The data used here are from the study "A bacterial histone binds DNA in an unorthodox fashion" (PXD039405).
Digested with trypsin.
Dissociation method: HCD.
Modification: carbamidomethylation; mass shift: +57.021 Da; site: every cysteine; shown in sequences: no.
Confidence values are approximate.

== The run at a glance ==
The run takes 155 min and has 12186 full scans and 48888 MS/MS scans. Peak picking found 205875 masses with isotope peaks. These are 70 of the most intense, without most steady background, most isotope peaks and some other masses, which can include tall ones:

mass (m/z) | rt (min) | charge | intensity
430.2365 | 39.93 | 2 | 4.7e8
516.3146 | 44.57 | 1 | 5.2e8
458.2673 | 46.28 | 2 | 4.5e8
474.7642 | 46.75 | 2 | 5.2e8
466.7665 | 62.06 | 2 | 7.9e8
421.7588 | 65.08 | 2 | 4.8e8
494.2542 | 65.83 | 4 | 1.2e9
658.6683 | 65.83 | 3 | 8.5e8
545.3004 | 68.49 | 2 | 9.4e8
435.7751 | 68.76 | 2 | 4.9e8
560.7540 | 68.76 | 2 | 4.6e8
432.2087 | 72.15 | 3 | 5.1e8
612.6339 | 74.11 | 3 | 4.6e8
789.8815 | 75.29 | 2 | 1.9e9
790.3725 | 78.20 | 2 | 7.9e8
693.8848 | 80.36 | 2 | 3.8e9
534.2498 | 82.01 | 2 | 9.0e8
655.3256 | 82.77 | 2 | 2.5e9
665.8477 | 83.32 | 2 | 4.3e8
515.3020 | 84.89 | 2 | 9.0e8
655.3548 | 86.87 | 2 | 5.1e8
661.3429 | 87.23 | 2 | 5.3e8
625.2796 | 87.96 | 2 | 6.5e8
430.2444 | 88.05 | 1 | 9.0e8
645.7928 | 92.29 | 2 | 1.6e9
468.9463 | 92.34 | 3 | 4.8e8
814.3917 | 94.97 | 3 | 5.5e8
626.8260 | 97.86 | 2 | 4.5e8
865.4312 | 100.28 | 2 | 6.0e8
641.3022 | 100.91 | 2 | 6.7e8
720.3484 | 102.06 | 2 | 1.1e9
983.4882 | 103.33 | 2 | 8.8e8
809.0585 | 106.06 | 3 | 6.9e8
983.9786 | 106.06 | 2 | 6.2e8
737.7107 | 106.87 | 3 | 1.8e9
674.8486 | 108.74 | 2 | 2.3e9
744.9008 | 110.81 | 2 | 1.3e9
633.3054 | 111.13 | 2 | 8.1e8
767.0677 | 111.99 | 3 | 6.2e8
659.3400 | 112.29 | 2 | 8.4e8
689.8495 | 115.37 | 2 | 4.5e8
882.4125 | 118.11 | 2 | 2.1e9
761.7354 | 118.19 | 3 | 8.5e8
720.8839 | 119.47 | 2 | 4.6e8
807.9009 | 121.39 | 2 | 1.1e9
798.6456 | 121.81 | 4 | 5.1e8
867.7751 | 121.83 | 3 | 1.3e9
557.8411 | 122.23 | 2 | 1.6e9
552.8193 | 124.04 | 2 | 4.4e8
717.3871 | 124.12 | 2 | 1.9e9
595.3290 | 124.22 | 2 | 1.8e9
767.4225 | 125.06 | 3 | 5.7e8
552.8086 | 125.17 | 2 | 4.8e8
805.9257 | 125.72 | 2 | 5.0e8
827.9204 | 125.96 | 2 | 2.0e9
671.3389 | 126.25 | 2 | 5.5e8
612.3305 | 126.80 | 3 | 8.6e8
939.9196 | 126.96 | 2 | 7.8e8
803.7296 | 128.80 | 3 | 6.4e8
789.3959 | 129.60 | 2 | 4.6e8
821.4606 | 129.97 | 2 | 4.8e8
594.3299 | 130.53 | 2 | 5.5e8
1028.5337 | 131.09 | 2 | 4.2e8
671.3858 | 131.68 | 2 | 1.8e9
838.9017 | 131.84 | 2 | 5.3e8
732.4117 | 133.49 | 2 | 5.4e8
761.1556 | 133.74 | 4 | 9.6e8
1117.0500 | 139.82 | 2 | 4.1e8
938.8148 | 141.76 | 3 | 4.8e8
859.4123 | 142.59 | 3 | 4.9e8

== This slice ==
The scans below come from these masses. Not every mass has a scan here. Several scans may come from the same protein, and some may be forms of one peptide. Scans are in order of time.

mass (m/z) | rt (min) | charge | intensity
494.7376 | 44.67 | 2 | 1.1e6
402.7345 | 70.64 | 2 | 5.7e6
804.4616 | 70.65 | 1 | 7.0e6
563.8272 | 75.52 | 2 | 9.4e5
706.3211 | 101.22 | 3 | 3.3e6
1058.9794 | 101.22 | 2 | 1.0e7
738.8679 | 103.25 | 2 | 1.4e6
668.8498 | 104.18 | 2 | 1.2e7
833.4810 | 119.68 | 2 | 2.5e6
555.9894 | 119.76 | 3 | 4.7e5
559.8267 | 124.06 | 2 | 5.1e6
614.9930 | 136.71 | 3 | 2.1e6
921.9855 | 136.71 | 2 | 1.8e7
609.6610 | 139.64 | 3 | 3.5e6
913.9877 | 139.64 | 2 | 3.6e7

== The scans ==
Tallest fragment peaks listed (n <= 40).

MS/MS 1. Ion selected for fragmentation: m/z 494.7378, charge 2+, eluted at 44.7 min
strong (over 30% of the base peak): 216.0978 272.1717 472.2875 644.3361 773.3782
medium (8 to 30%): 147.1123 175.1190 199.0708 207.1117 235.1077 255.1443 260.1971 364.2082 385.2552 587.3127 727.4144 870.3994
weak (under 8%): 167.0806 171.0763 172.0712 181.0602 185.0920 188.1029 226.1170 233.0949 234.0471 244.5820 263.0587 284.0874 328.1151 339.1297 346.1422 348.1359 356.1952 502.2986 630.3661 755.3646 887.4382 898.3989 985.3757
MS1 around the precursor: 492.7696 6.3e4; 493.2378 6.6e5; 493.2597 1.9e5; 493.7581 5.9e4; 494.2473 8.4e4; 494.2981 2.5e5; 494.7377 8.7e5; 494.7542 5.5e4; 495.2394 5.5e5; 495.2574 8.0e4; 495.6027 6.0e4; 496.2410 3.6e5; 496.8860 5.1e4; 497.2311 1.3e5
Ranking:
- TNEGDSLPR | 99%
Marked peaks: [(773.3782, "y7"), (472.2875, "y4"), (644.3361, "y6"), (216.0978, "b2"), (272.1717, "y2"), (587.3127, "y5"), (255.1443, "y2-NH3"), (385.2552, "y3"), (199.0708, "b2-NH3"), (175.1190, "y1"), (870.3994, "y8-NH3"), (755.3646, "y7-H2O"), (328.1151, "b3-NH3"), (188.1029, "a2")]

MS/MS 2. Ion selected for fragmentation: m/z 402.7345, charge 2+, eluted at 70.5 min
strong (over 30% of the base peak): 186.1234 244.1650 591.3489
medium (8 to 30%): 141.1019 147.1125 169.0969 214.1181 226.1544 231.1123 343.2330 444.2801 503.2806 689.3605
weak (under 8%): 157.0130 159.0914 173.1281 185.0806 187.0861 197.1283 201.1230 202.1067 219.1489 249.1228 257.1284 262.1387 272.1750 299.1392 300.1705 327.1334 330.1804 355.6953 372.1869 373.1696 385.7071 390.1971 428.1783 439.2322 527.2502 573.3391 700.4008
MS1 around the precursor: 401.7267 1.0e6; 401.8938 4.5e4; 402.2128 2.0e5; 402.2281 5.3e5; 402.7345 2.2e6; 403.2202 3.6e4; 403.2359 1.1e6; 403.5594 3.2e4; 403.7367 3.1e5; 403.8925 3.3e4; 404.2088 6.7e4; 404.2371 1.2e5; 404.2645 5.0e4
Ranking:
- NVFTVPK | 99%
Marked peaks: [(244.1650, "y2"), (186.1234, "a2"), (591.3489, "y5"), (226.1544, "y2-H2O"), (147.1125, "y1"), (214.1181, "b2"), (444.2801, "y4"), (343.2330, "y3"), (231.1123, "internal FT-H2O"), (249.1228, "internal FT"), (573.3391, "y5-H2O"), (173.1281, "internal TV-CO"), (201.1230, "internal TV"), (197.1283, "internal VP")]

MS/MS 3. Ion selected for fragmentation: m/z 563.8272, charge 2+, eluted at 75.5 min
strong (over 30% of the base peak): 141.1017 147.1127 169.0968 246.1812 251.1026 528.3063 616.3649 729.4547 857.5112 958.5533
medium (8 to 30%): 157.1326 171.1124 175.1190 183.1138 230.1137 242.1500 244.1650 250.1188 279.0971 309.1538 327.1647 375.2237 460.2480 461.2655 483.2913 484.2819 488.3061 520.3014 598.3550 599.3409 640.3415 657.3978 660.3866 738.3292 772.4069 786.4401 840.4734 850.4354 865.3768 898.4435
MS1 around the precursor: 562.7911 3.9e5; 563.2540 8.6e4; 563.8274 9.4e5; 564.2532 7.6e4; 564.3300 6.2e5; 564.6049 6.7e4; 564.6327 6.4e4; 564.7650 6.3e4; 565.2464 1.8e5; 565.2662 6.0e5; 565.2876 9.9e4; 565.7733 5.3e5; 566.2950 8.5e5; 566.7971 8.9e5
Ranking:
- APTQLQIEVK | 99%
Marked peaks: [(958.5533, "y8"), (528.3063, "y9^2"), (729.4547, "y6"), (147.1127, "y1"), (857.5112, "y7"), (246.1812, "y2"), (616.3649, "y5"), (141.1017, "a2"), (169.0968, "b2"), (230.1137, "internal TQ"), (488.3061, "y4"), (599.3409, "y5-NH3"), (598.3550, "y5-H2O"), (242.1500, "a3"), (375.2237, "y3"), (483.2913, "internal QLQI"), (840.4734, "y7-NH3"), (309.1538, "internal PTQ-H2O"), (327.1647, "internal PTQ")]

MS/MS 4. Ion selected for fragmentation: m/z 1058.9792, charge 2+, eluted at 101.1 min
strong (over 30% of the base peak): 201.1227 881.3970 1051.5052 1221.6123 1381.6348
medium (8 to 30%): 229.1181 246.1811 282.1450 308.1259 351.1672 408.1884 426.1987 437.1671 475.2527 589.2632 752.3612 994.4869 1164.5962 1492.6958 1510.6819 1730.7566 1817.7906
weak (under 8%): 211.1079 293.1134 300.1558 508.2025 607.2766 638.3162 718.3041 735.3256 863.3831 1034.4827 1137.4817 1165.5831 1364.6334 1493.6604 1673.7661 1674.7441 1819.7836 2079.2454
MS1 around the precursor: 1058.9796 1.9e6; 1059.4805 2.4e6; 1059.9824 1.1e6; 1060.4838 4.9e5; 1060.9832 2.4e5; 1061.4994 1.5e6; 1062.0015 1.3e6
Ranking:
- EVASGYECGIGIENYNDVK | 99%
Marked peaks: [(1051.5052, "y9"), (1221.6123, "y11"), (881.3970, "y7"), (1381.6348, "y12"), (201.1227, "a2"), (752.3612, "y6"), (1510.6819, "y13"), (229.1181, "b2"), (1817.7906, "y16"), (475.2527, "y4"), (282.1450, "b3-H2O"), (1164.5962, "y10"), (246.1811, "y2"), (994.4869, "y8"), (1730.7566, "y15"), (437.1671, "internal SGYE"), (426.1987, "b5-H2O"), (308.1259, "internal SGY"), (589.2632, "b6-H2O"), (1492.6958, "y13-H2O"), (1034.4827, "y9-NH3"), (293.1134, "internal YE"), (211.1079, "b2-H2O"), (718.3041, "b7-H2O"), (1364.6334, "y12-NH3"), (863.3831, "y7-H2O"), (638.3162, "y5"), (1673.7661, "y14"), (1493.6604, "y13-NH3"), (300.1558, "b3"), (607.2766, "b6"), (735.3256, "y6-NH3")]

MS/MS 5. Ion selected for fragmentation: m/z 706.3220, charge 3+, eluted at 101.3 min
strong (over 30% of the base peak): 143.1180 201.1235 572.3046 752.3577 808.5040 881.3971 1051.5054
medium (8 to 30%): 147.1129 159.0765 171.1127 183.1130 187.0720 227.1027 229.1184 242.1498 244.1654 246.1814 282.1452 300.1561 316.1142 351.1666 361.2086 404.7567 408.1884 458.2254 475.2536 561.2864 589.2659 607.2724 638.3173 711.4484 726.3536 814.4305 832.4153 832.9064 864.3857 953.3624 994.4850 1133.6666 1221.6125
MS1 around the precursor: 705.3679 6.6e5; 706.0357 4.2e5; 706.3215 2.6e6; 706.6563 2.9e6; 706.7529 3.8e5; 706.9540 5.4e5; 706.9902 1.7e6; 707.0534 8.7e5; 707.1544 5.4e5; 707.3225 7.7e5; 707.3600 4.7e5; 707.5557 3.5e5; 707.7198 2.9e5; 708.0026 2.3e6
Same neutral mass as scan 4, at another charge and at about the same time. The peaks in common include that scan's y2, y4, y5, y6, y7, y8, y9 and y11.
Ranking:
- EVASGYECGIGIENYNDVK | 99%
Marked peaks: [(1051.5054, "y9"), (881.3971, "y7"), (752.3577, "y6"), (201.1235, "a2"), (143.1180, "internal VA-CO"), (475.2536, "y4"), (246.1814, "y2"), (638.3173, "y5"), (147.1129, "y1"), (171.1127, "internal VA"), (953.3624, "b9"), (994.4850, "y8"), (159.0765, "internal AS"), (229.1184, "b2"), (282.1452, "b3-H2O"), (458.2254, "y4-NH3"), (1221.6125, "y11"), (607.2724, "b6"), (300.1561, "b3"), (361.2086, "y3"), (589.2659, "b6-H2O")]

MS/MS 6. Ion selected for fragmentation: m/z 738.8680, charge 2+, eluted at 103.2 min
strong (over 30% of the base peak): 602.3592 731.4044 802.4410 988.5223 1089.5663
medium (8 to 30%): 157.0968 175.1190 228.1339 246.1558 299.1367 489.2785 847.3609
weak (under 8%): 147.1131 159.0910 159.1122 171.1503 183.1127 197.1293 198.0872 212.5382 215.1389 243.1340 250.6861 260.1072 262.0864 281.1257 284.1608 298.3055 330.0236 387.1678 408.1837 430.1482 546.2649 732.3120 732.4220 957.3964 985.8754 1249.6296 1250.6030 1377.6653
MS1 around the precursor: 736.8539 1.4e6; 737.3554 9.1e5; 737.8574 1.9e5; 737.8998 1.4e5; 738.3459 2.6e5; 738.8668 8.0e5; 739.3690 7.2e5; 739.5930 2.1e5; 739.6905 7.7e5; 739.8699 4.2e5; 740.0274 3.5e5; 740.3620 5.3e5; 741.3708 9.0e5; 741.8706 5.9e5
Ranking:
- VGACTWAELSQVR | 99%
Marked peaks: [(802.4410, "y7"), (988.5223, "y8"), (731.4044, "y6"), (1089.5663, "y9"), (602.3592, "y5"), (489.2785, "y4"), (157.0968, "b2"), (175.1190, "y1"), (228.1339, "b3"), (1377.6653, "y12"), (262.0864, "internal CT"), (243.1340, "internal EL"), (215.1389, "internal EL-CO"), (387.1678, "internal WAE"), (159.0910, "Imm-W")]

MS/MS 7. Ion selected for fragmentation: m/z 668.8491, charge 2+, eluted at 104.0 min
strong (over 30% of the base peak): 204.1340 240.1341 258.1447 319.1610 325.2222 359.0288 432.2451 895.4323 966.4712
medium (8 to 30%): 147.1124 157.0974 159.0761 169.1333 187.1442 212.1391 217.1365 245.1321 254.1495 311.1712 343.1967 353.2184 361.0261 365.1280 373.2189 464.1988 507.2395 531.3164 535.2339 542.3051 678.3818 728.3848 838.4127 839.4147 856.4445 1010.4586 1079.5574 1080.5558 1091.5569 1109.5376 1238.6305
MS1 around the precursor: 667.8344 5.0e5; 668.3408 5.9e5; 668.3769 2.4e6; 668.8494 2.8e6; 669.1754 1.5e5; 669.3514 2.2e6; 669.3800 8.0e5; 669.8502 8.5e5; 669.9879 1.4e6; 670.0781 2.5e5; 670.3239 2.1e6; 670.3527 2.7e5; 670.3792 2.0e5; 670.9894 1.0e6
Ranking:
- VGTIAGCFVIDGK | 99%
Marked peaks: [(966.4712, "y9"), (895.4323, "y8"), (258.1447, "b3"), (319.1610, "y3"), (432.2451, "y4"), (240.1341, "b3-H2O"), (204.1340, "y2"), (365.1280, "internal GCF"), (464.1988, "internal GCFV"), (157.0974, "b2"), (343.1967, "internal GTIA"), (531.3164, "y5"), (353.2184, "b4-H2O"), (678.3818, "y6"), (838.4127, "y7"), (1079.5574, "y10"), (159.0761, "internal GT"), (147.1124, "y1")]

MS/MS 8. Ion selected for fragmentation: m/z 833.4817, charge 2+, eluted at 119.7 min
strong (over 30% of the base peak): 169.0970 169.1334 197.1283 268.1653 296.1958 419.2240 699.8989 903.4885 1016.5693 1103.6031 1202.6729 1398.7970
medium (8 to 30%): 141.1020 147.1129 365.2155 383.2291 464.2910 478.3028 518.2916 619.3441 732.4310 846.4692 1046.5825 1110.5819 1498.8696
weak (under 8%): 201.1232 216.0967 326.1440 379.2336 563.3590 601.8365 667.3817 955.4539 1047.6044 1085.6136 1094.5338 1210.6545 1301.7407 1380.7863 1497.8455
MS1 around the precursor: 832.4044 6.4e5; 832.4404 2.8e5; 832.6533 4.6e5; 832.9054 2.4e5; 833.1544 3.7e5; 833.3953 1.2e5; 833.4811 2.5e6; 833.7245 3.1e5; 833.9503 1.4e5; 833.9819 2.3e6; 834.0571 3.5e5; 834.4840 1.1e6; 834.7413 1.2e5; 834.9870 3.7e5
Ranking:
- APVPVVSIGNLTVGGTGK | 99%
Marked peaks: [(1103.6031, "y12"), (903.4885, "y10"), (1398.7970, "y15"), (169.0970, "b2"), (197.1283, "internal PV"), (169.1334, "internal PV-CO"), (1202.6729, "y13"), (419.2240, "y5"), (296.1958, "internal VPV"), (268.1653, "b3"), (699.8989, "y15^2"), (1016.5693, "y11"), (619.3441, "y7"), (365.2155, "b4"), (141.1020, "a2"), (518.2916, "y6"), (383.2291, "internal PVVS"), (846.4692, "y9"), (732.4310, "y8"), (147.1129, "y1"), (464.2910, "b5"), (1497.8455, "y16"), (1301.7407, "y14"), (1380.7863, "y15-H2O"), (563.3590, "b6"), (216.0967, "internal GGT"), (601.8365, "y13^2"), (201.1232, "internal SI"), (1047.6044, "b11")]

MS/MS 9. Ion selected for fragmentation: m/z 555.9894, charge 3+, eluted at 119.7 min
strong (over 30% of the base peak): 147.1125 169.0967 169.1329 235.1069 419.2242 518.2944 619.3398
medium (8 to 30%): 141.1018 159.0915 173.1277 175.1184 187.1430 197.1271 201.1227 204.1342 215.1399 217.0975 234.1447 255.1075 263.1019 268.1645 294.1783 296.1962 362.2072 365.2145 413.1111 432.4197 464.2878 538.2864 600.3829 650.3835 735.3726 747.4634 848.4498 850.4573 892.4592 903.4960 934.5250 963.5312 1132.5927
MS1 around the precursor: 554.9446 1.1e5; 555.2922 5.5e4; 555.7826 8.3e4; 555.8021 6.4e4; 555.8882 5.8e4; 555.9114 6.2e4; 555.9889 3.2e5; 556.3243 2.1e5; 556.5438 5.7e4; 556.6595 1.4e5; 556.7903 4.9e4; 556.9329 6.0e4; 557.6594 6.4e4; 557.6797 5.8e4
Same neutral mass as scan 8, in a different charge state and at about the same time. Recurring here: that scan's b3, b4, b5, y1, y5, y6, y7 and y10.
Ranking:
- APVPVVSIGNLTVGGTGK | 99%
Marked peaks: [(619.3398, "y7"), (419.2242, "y5"), (518.2944, "y6"), (169.0967, "b2"), (147.1125, "y1"), (169.1329, "internal PV-CO"), (296.1962, "internal VPV"), (141.1018, "a2"), (197.1271, "internal PV"), (201.1227, "internal SI"), (464.2878, "b5"), (903.4960, "y10"), (268.1645, "b3"), (650.3835, "b7"), (294.1783, "internal PVP"), (934.5250, "b10"), (215.1399, "internal LT"), (362.2072, "y4"), (173.1277, "internal SI-CO"), (204.1342, "y2"), (365.2145, "b4"), (187.1430, "internal LT-CO")]

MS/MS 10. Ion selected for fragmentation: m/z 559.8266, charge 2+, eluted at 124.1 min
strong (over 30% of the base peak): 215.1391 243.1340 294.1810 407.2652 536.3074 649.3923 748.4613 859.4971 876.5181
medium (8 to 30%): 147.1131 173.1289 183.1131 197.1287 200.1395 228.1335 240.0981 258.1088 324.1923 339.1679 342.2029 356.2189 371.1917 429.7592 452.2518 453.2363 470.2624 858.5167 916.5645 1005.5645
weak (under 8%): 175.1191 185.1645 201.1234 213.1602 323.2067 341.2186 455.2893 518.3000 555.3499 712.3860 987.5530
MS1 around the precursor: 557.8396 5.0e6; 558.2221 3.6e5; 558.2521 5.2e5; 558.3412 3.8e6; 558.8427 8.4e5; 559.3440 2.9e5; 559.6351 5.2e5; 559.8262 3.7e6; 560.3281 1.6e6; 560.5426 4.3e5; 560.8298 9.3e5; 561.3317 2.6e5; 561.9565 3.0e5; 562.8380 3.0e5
Ranking:
- LEQVLELFK | 98%
Marked peaks: [(215.1391, "a2"), (243.1340, "b2"), (876.5181, "y7"), (649.3923, "y5"), (748.4613, "y6"), (859.4971, "y7-NH3"), (294.1810, "y2"), (536.3074, "y4"), (407.2652, "y3"), (1005.5645, "y8"), (371.1917, "b3"), (147.1131, "y1"), (470.2624, "b4"), (429.7592, "y7-H2O^2"), (258.1088, "internal EQ"), (200.1395, "internal QV-CO"), (452.2518, "b4-H2O"), (356.2189, "internal LEL"), (453.2363, "b4-NH3"), (342.2029, "internal VLE"), (324.1923, "internal VLE-H2O"), (240.0981, "internal EQ-H2O"), (858.5167, "y7-H2O"), (228.1335, "internal QV"), (185.1645, "internal VL-CO"), (213.1602, "internal VL"), (518.3000, "y4-H2O"), (987.5530, "y8-H2O"), (341.2186, "internal QVL"), (455.2893, "internal VLEL"), (712.3860, "b6")]

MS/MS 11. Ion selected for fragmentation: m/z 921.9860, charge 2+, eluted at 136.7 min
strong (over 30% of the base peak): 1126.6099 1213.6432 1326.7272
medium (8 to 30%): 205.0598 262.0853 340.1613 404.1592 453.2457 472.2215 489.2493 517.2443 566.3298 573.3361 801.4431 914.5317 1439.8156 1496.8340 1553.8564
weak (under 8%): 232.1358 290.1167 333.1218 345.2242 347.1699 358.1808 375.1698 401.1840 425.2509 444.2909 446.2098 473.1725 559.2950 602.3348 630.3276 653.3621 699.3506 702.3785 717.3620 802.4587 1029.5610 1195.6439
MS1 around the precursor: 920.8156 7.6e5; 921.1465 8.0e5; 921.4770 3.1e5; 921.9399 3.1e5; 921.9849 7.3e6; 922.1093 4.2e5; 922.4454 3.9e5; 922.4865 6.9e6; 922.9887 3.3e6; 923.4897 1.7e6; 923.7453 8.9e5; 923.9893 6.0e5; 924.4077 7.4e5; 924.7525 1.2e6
Ranking:
- AAM[Oxidation]GGLLSPDIVEEVLGR | 99%
Marked peaks: [(1126.6099, "y10"), (1213.6432, "y11"), (1326.7272, "y12"), (517.2443, "b6"), (1553.8564, "y15"), (914.5317, "y8"), (453.2457, "b6-CH4SO"), (489.2493, "a6"), (1439.8156, "y13"), (404.1592, "b5"), (801.4431, "y7"), (340.1613, "b5-CH4SO"), (566.3298, "b7-CH4SO"), (1496.8340, "y14"), (262.0853, "internal M[Oxidation]GG"), (573.3361, "y5"), (444.2909, "y4"), (345.2242, "y3"), (702.3785, "y6"), (375.1698, "internal M[Oxidation]GGL"), (630.3276, "b7"), (1029.5610, "y9"), (653.3621, "b8-CH4SO"), (602.3348, "a7"), (699.3506, "b8-H2O"), (290.1167, "b3"), (717.3620, "b8"), (333.1218, "internal AM[Oxidation]GG")]

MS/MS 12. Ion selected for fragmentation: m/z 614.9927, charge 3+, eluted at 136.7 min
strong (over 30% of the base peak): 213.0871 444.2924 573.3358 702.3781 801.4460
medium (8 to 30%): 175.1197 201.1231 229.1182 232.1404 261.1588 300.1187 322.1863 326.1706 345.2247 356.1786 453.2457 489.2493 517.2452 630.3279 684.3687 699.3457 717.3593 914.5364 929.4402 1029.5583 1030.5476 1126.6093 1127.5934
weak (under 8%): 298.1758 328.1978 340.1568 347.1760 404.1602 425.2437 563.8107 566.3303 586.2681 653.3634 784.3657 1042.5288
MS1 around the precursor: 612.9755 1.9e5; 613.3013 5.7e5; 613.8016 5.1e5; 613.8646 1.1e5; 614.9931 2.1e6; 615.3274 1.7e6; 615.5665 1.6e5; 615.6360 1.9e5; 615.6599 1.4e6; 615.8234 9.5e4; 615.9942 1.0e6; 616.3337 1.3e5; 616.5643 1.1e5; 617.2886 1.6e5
The same neutral mass as scan 11, at another charge and at about the same time. Shared peaks include that scan's y3, y4, y5, y6, y7, y8, y9 and y10.
Ranking:
- AAM[Oxidation]GGLLSPDIVEEVLGR | 99%
Marked peaks: [(702.3781, "y6"), (801.4460, "y7"), (573.3358, "y5"), (213.0871, "internal PD"), (444.2924, "y4"), (232.1404, "y2"), (345.2247, "y3"), (630.3279, "b7"), (717.3593, "b8"), (929.4402, "b10"), (914.5364, "y8"), (1029.5583, "y9"), (517.2452, "b6"), (1126.6093, "y10"), (326.1706, "internal PDI"), (684.3687, "y6-H2O"), (300.1187, "internal SPD"), (229.1182, "internal DI"), (699.3457, "b8-H2O"), (453.2457, "b6-CH4SO"), (201.1231, "internal LS"), (175.1197, "y1"), (489.2493, "a6"), (1042.5288, "b11"), (404.1602, "b5"), (563.8107, "y10^2"), (298.1758, "internal LSP"), (653.3634, "b8-CH4SO"), (328.1978, "y3-NH3"), (566.3303, "b7-CH4SO")]

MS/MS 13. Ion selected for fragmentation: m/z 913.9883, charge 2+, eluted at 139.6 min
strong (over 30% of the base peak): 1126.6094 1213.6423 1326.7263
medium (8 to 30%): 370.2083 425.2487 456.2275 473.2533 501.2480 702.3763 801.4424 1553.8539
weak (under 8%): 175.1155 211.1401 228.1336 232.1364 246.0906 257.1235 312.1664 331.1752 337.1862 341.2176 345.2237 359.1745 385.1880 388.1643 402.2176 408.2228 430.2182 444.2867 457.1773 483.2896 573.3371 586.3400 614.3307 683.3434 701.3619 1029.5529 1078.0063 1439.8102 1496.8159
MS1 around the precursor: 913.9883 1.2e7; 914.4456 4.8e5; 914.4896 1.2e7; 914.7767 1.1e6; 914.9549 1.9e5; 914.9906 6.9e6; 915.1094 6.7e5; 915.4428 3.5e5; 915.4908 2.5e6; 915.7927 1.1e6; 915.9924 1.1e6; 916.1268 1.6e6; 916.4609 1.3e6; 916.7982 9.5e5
Against scan 12, this peptide measures about 15.99 Da lighter. The peaks in common include that scan's y2, y3, y4, y5, y6, y7, y9 and y10. Moved by the same mass: that scan's b5 to 388.1643, b6 to 501.2480, b7 to 614.3307, b8 to 701.3619.
Ranking:
- AAMGGLLSPDIVEEVLGR | 99%
Marked peaks: [(1126.6094, "y10"), (1213.6423, "y11"), (1326.7263, "y12"), (473.2533, "a6"), (501.2480, "b6"), (1553.8539, "y15"), (801.4424, "y7"), (702.3763, "y6"), (1439.8102, "y13"), (573.3371, "y5"), (388.1643, "b5"), (1496.8159, "y14"), (586.3400, "a7"), (1029.5529, "y9"), (444.2867, "y4"), (228.1336, "internal GGL"), (232.1364, "y2"), (246.0906, "internal MGG"), (345.2237, "y3"), (614.3307, "b7"), (683.3434, "b8-H2O"), (341.2176, "internal GGLL"), (701.3619, "b8"), (359.1745, "internal MGGL"), (175.1155, "y1")]

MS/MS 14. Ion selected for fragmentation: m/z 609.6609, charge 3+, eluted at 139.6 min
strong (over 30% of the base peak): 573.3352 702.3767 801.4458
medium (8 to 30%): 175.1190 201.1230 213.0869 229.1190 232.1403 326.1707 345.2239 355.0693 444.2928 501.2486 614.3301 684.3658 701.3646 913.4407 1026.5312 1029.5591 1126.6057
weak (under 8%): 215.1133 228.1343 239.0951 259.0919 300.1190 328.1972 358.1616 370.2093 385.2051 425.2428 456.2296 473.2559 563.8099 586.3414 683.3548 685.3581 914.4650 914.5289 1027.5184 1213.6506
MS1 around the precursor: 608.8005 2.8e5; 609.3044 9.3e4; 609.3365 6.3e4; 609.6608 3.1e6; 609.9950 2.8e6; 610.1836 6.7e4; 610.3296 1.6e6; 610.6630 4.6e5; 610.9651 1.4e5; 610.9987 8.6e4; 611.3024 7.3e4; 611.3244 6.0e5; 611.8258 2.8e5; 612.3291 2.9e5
The same neutral mass as scan 13, at another charge and at about the same time. The peaks in common include that scan's y3, y4, y5, y6, y7, y9, y10 and y11.
Ranking:
- AAMGGLLSPDIVEEVLGR | 99%
Marked peaks: [(702.3767, "y6"), (573.3352, "y5"), (801.4458, "y7"), (444.2928, "y4"), (345.2239, "y3"), (232.1403, "y2"), (213.0869, "internal PD"), (1126.6057, "y10"), (684.3658, "y6-H2O"), (501.2486, "b6"), (1026.5312, "b11"), (201.1230, "internal LS"), (913.4407, "b10"), (701.3646, "b8"), (326.1707, "internal PDI"), (614.3301, "b7"), (1029.5591, "y9"), (175.1190, "y1"), (229.1190, "internal DI"), (300.1190, "internal SPD"), (473.2559, "a6"), (1213.6506, "y11"), (358.1616, "internal VEE"), (683.3548, "b8-H2O"), (215.1133, "y2-NH3"), (914.5289, "y8"), (228.1343, "internal GGL"), (586.3414, "a7"), (328.1972, "y3-NH3"), (259.0919, "internal EE"), (563.8099, "y10^2")]

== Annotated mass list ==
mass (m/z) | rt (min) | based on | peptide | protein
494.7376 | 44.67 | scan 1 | TNEGDSLPR | glpQ
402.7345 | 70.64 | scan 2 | NVFTVPK | infB
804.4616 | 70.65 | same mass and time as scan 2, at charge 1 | NVFTVPK | infB
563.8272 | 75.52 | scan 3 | APTQLQIEVK | glpQ
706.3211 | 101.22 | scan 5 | EVASGYECGIGIENYNDVK | infB
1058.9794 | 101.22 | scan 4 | EVASGYECGIGIENYNDVK | infB
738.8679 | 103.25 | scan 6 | VGACTWAELSQVR | glpQ
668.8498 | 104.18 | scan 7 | VGTIAGCFVIDGK | infB
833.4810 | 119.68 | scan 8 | APVPVVSIGNLTVGGTGK | lpxK
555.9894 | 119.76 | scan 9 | APVPVVSIGNLTVGGTGK | lpxK
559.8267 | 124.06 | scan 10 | LEQVLELFK | glpQ
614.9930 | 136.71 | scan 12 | AAM[Oxidation]GGLLSPDIVEEVLGR | infB
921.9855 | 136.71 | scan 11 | AAM[Oxidation]GGLLSPDIVEEVLGR | infB
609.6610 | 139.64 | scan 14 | AAMGGLLSPDIVEEVLGR | infB
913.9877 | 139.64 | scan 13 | AAMGGLLSPDIVEEVLGR | infB

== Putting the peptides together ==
- Scans 1, 3, 6 and 10: 4 peptides of Putative phosphodiesterase (glpQ, Q6MN75). These scans cover residues 60-90 and 92-101 of its 222 residues.
- Scans 2, 4, 5, 7, 11, 12, 13 and 14: 4 peptides of Translation initiation factor IF-2 (infB, Q6MMS6). These scans cover residues 861-878, 883-902 and 935-953 of its 975 residues.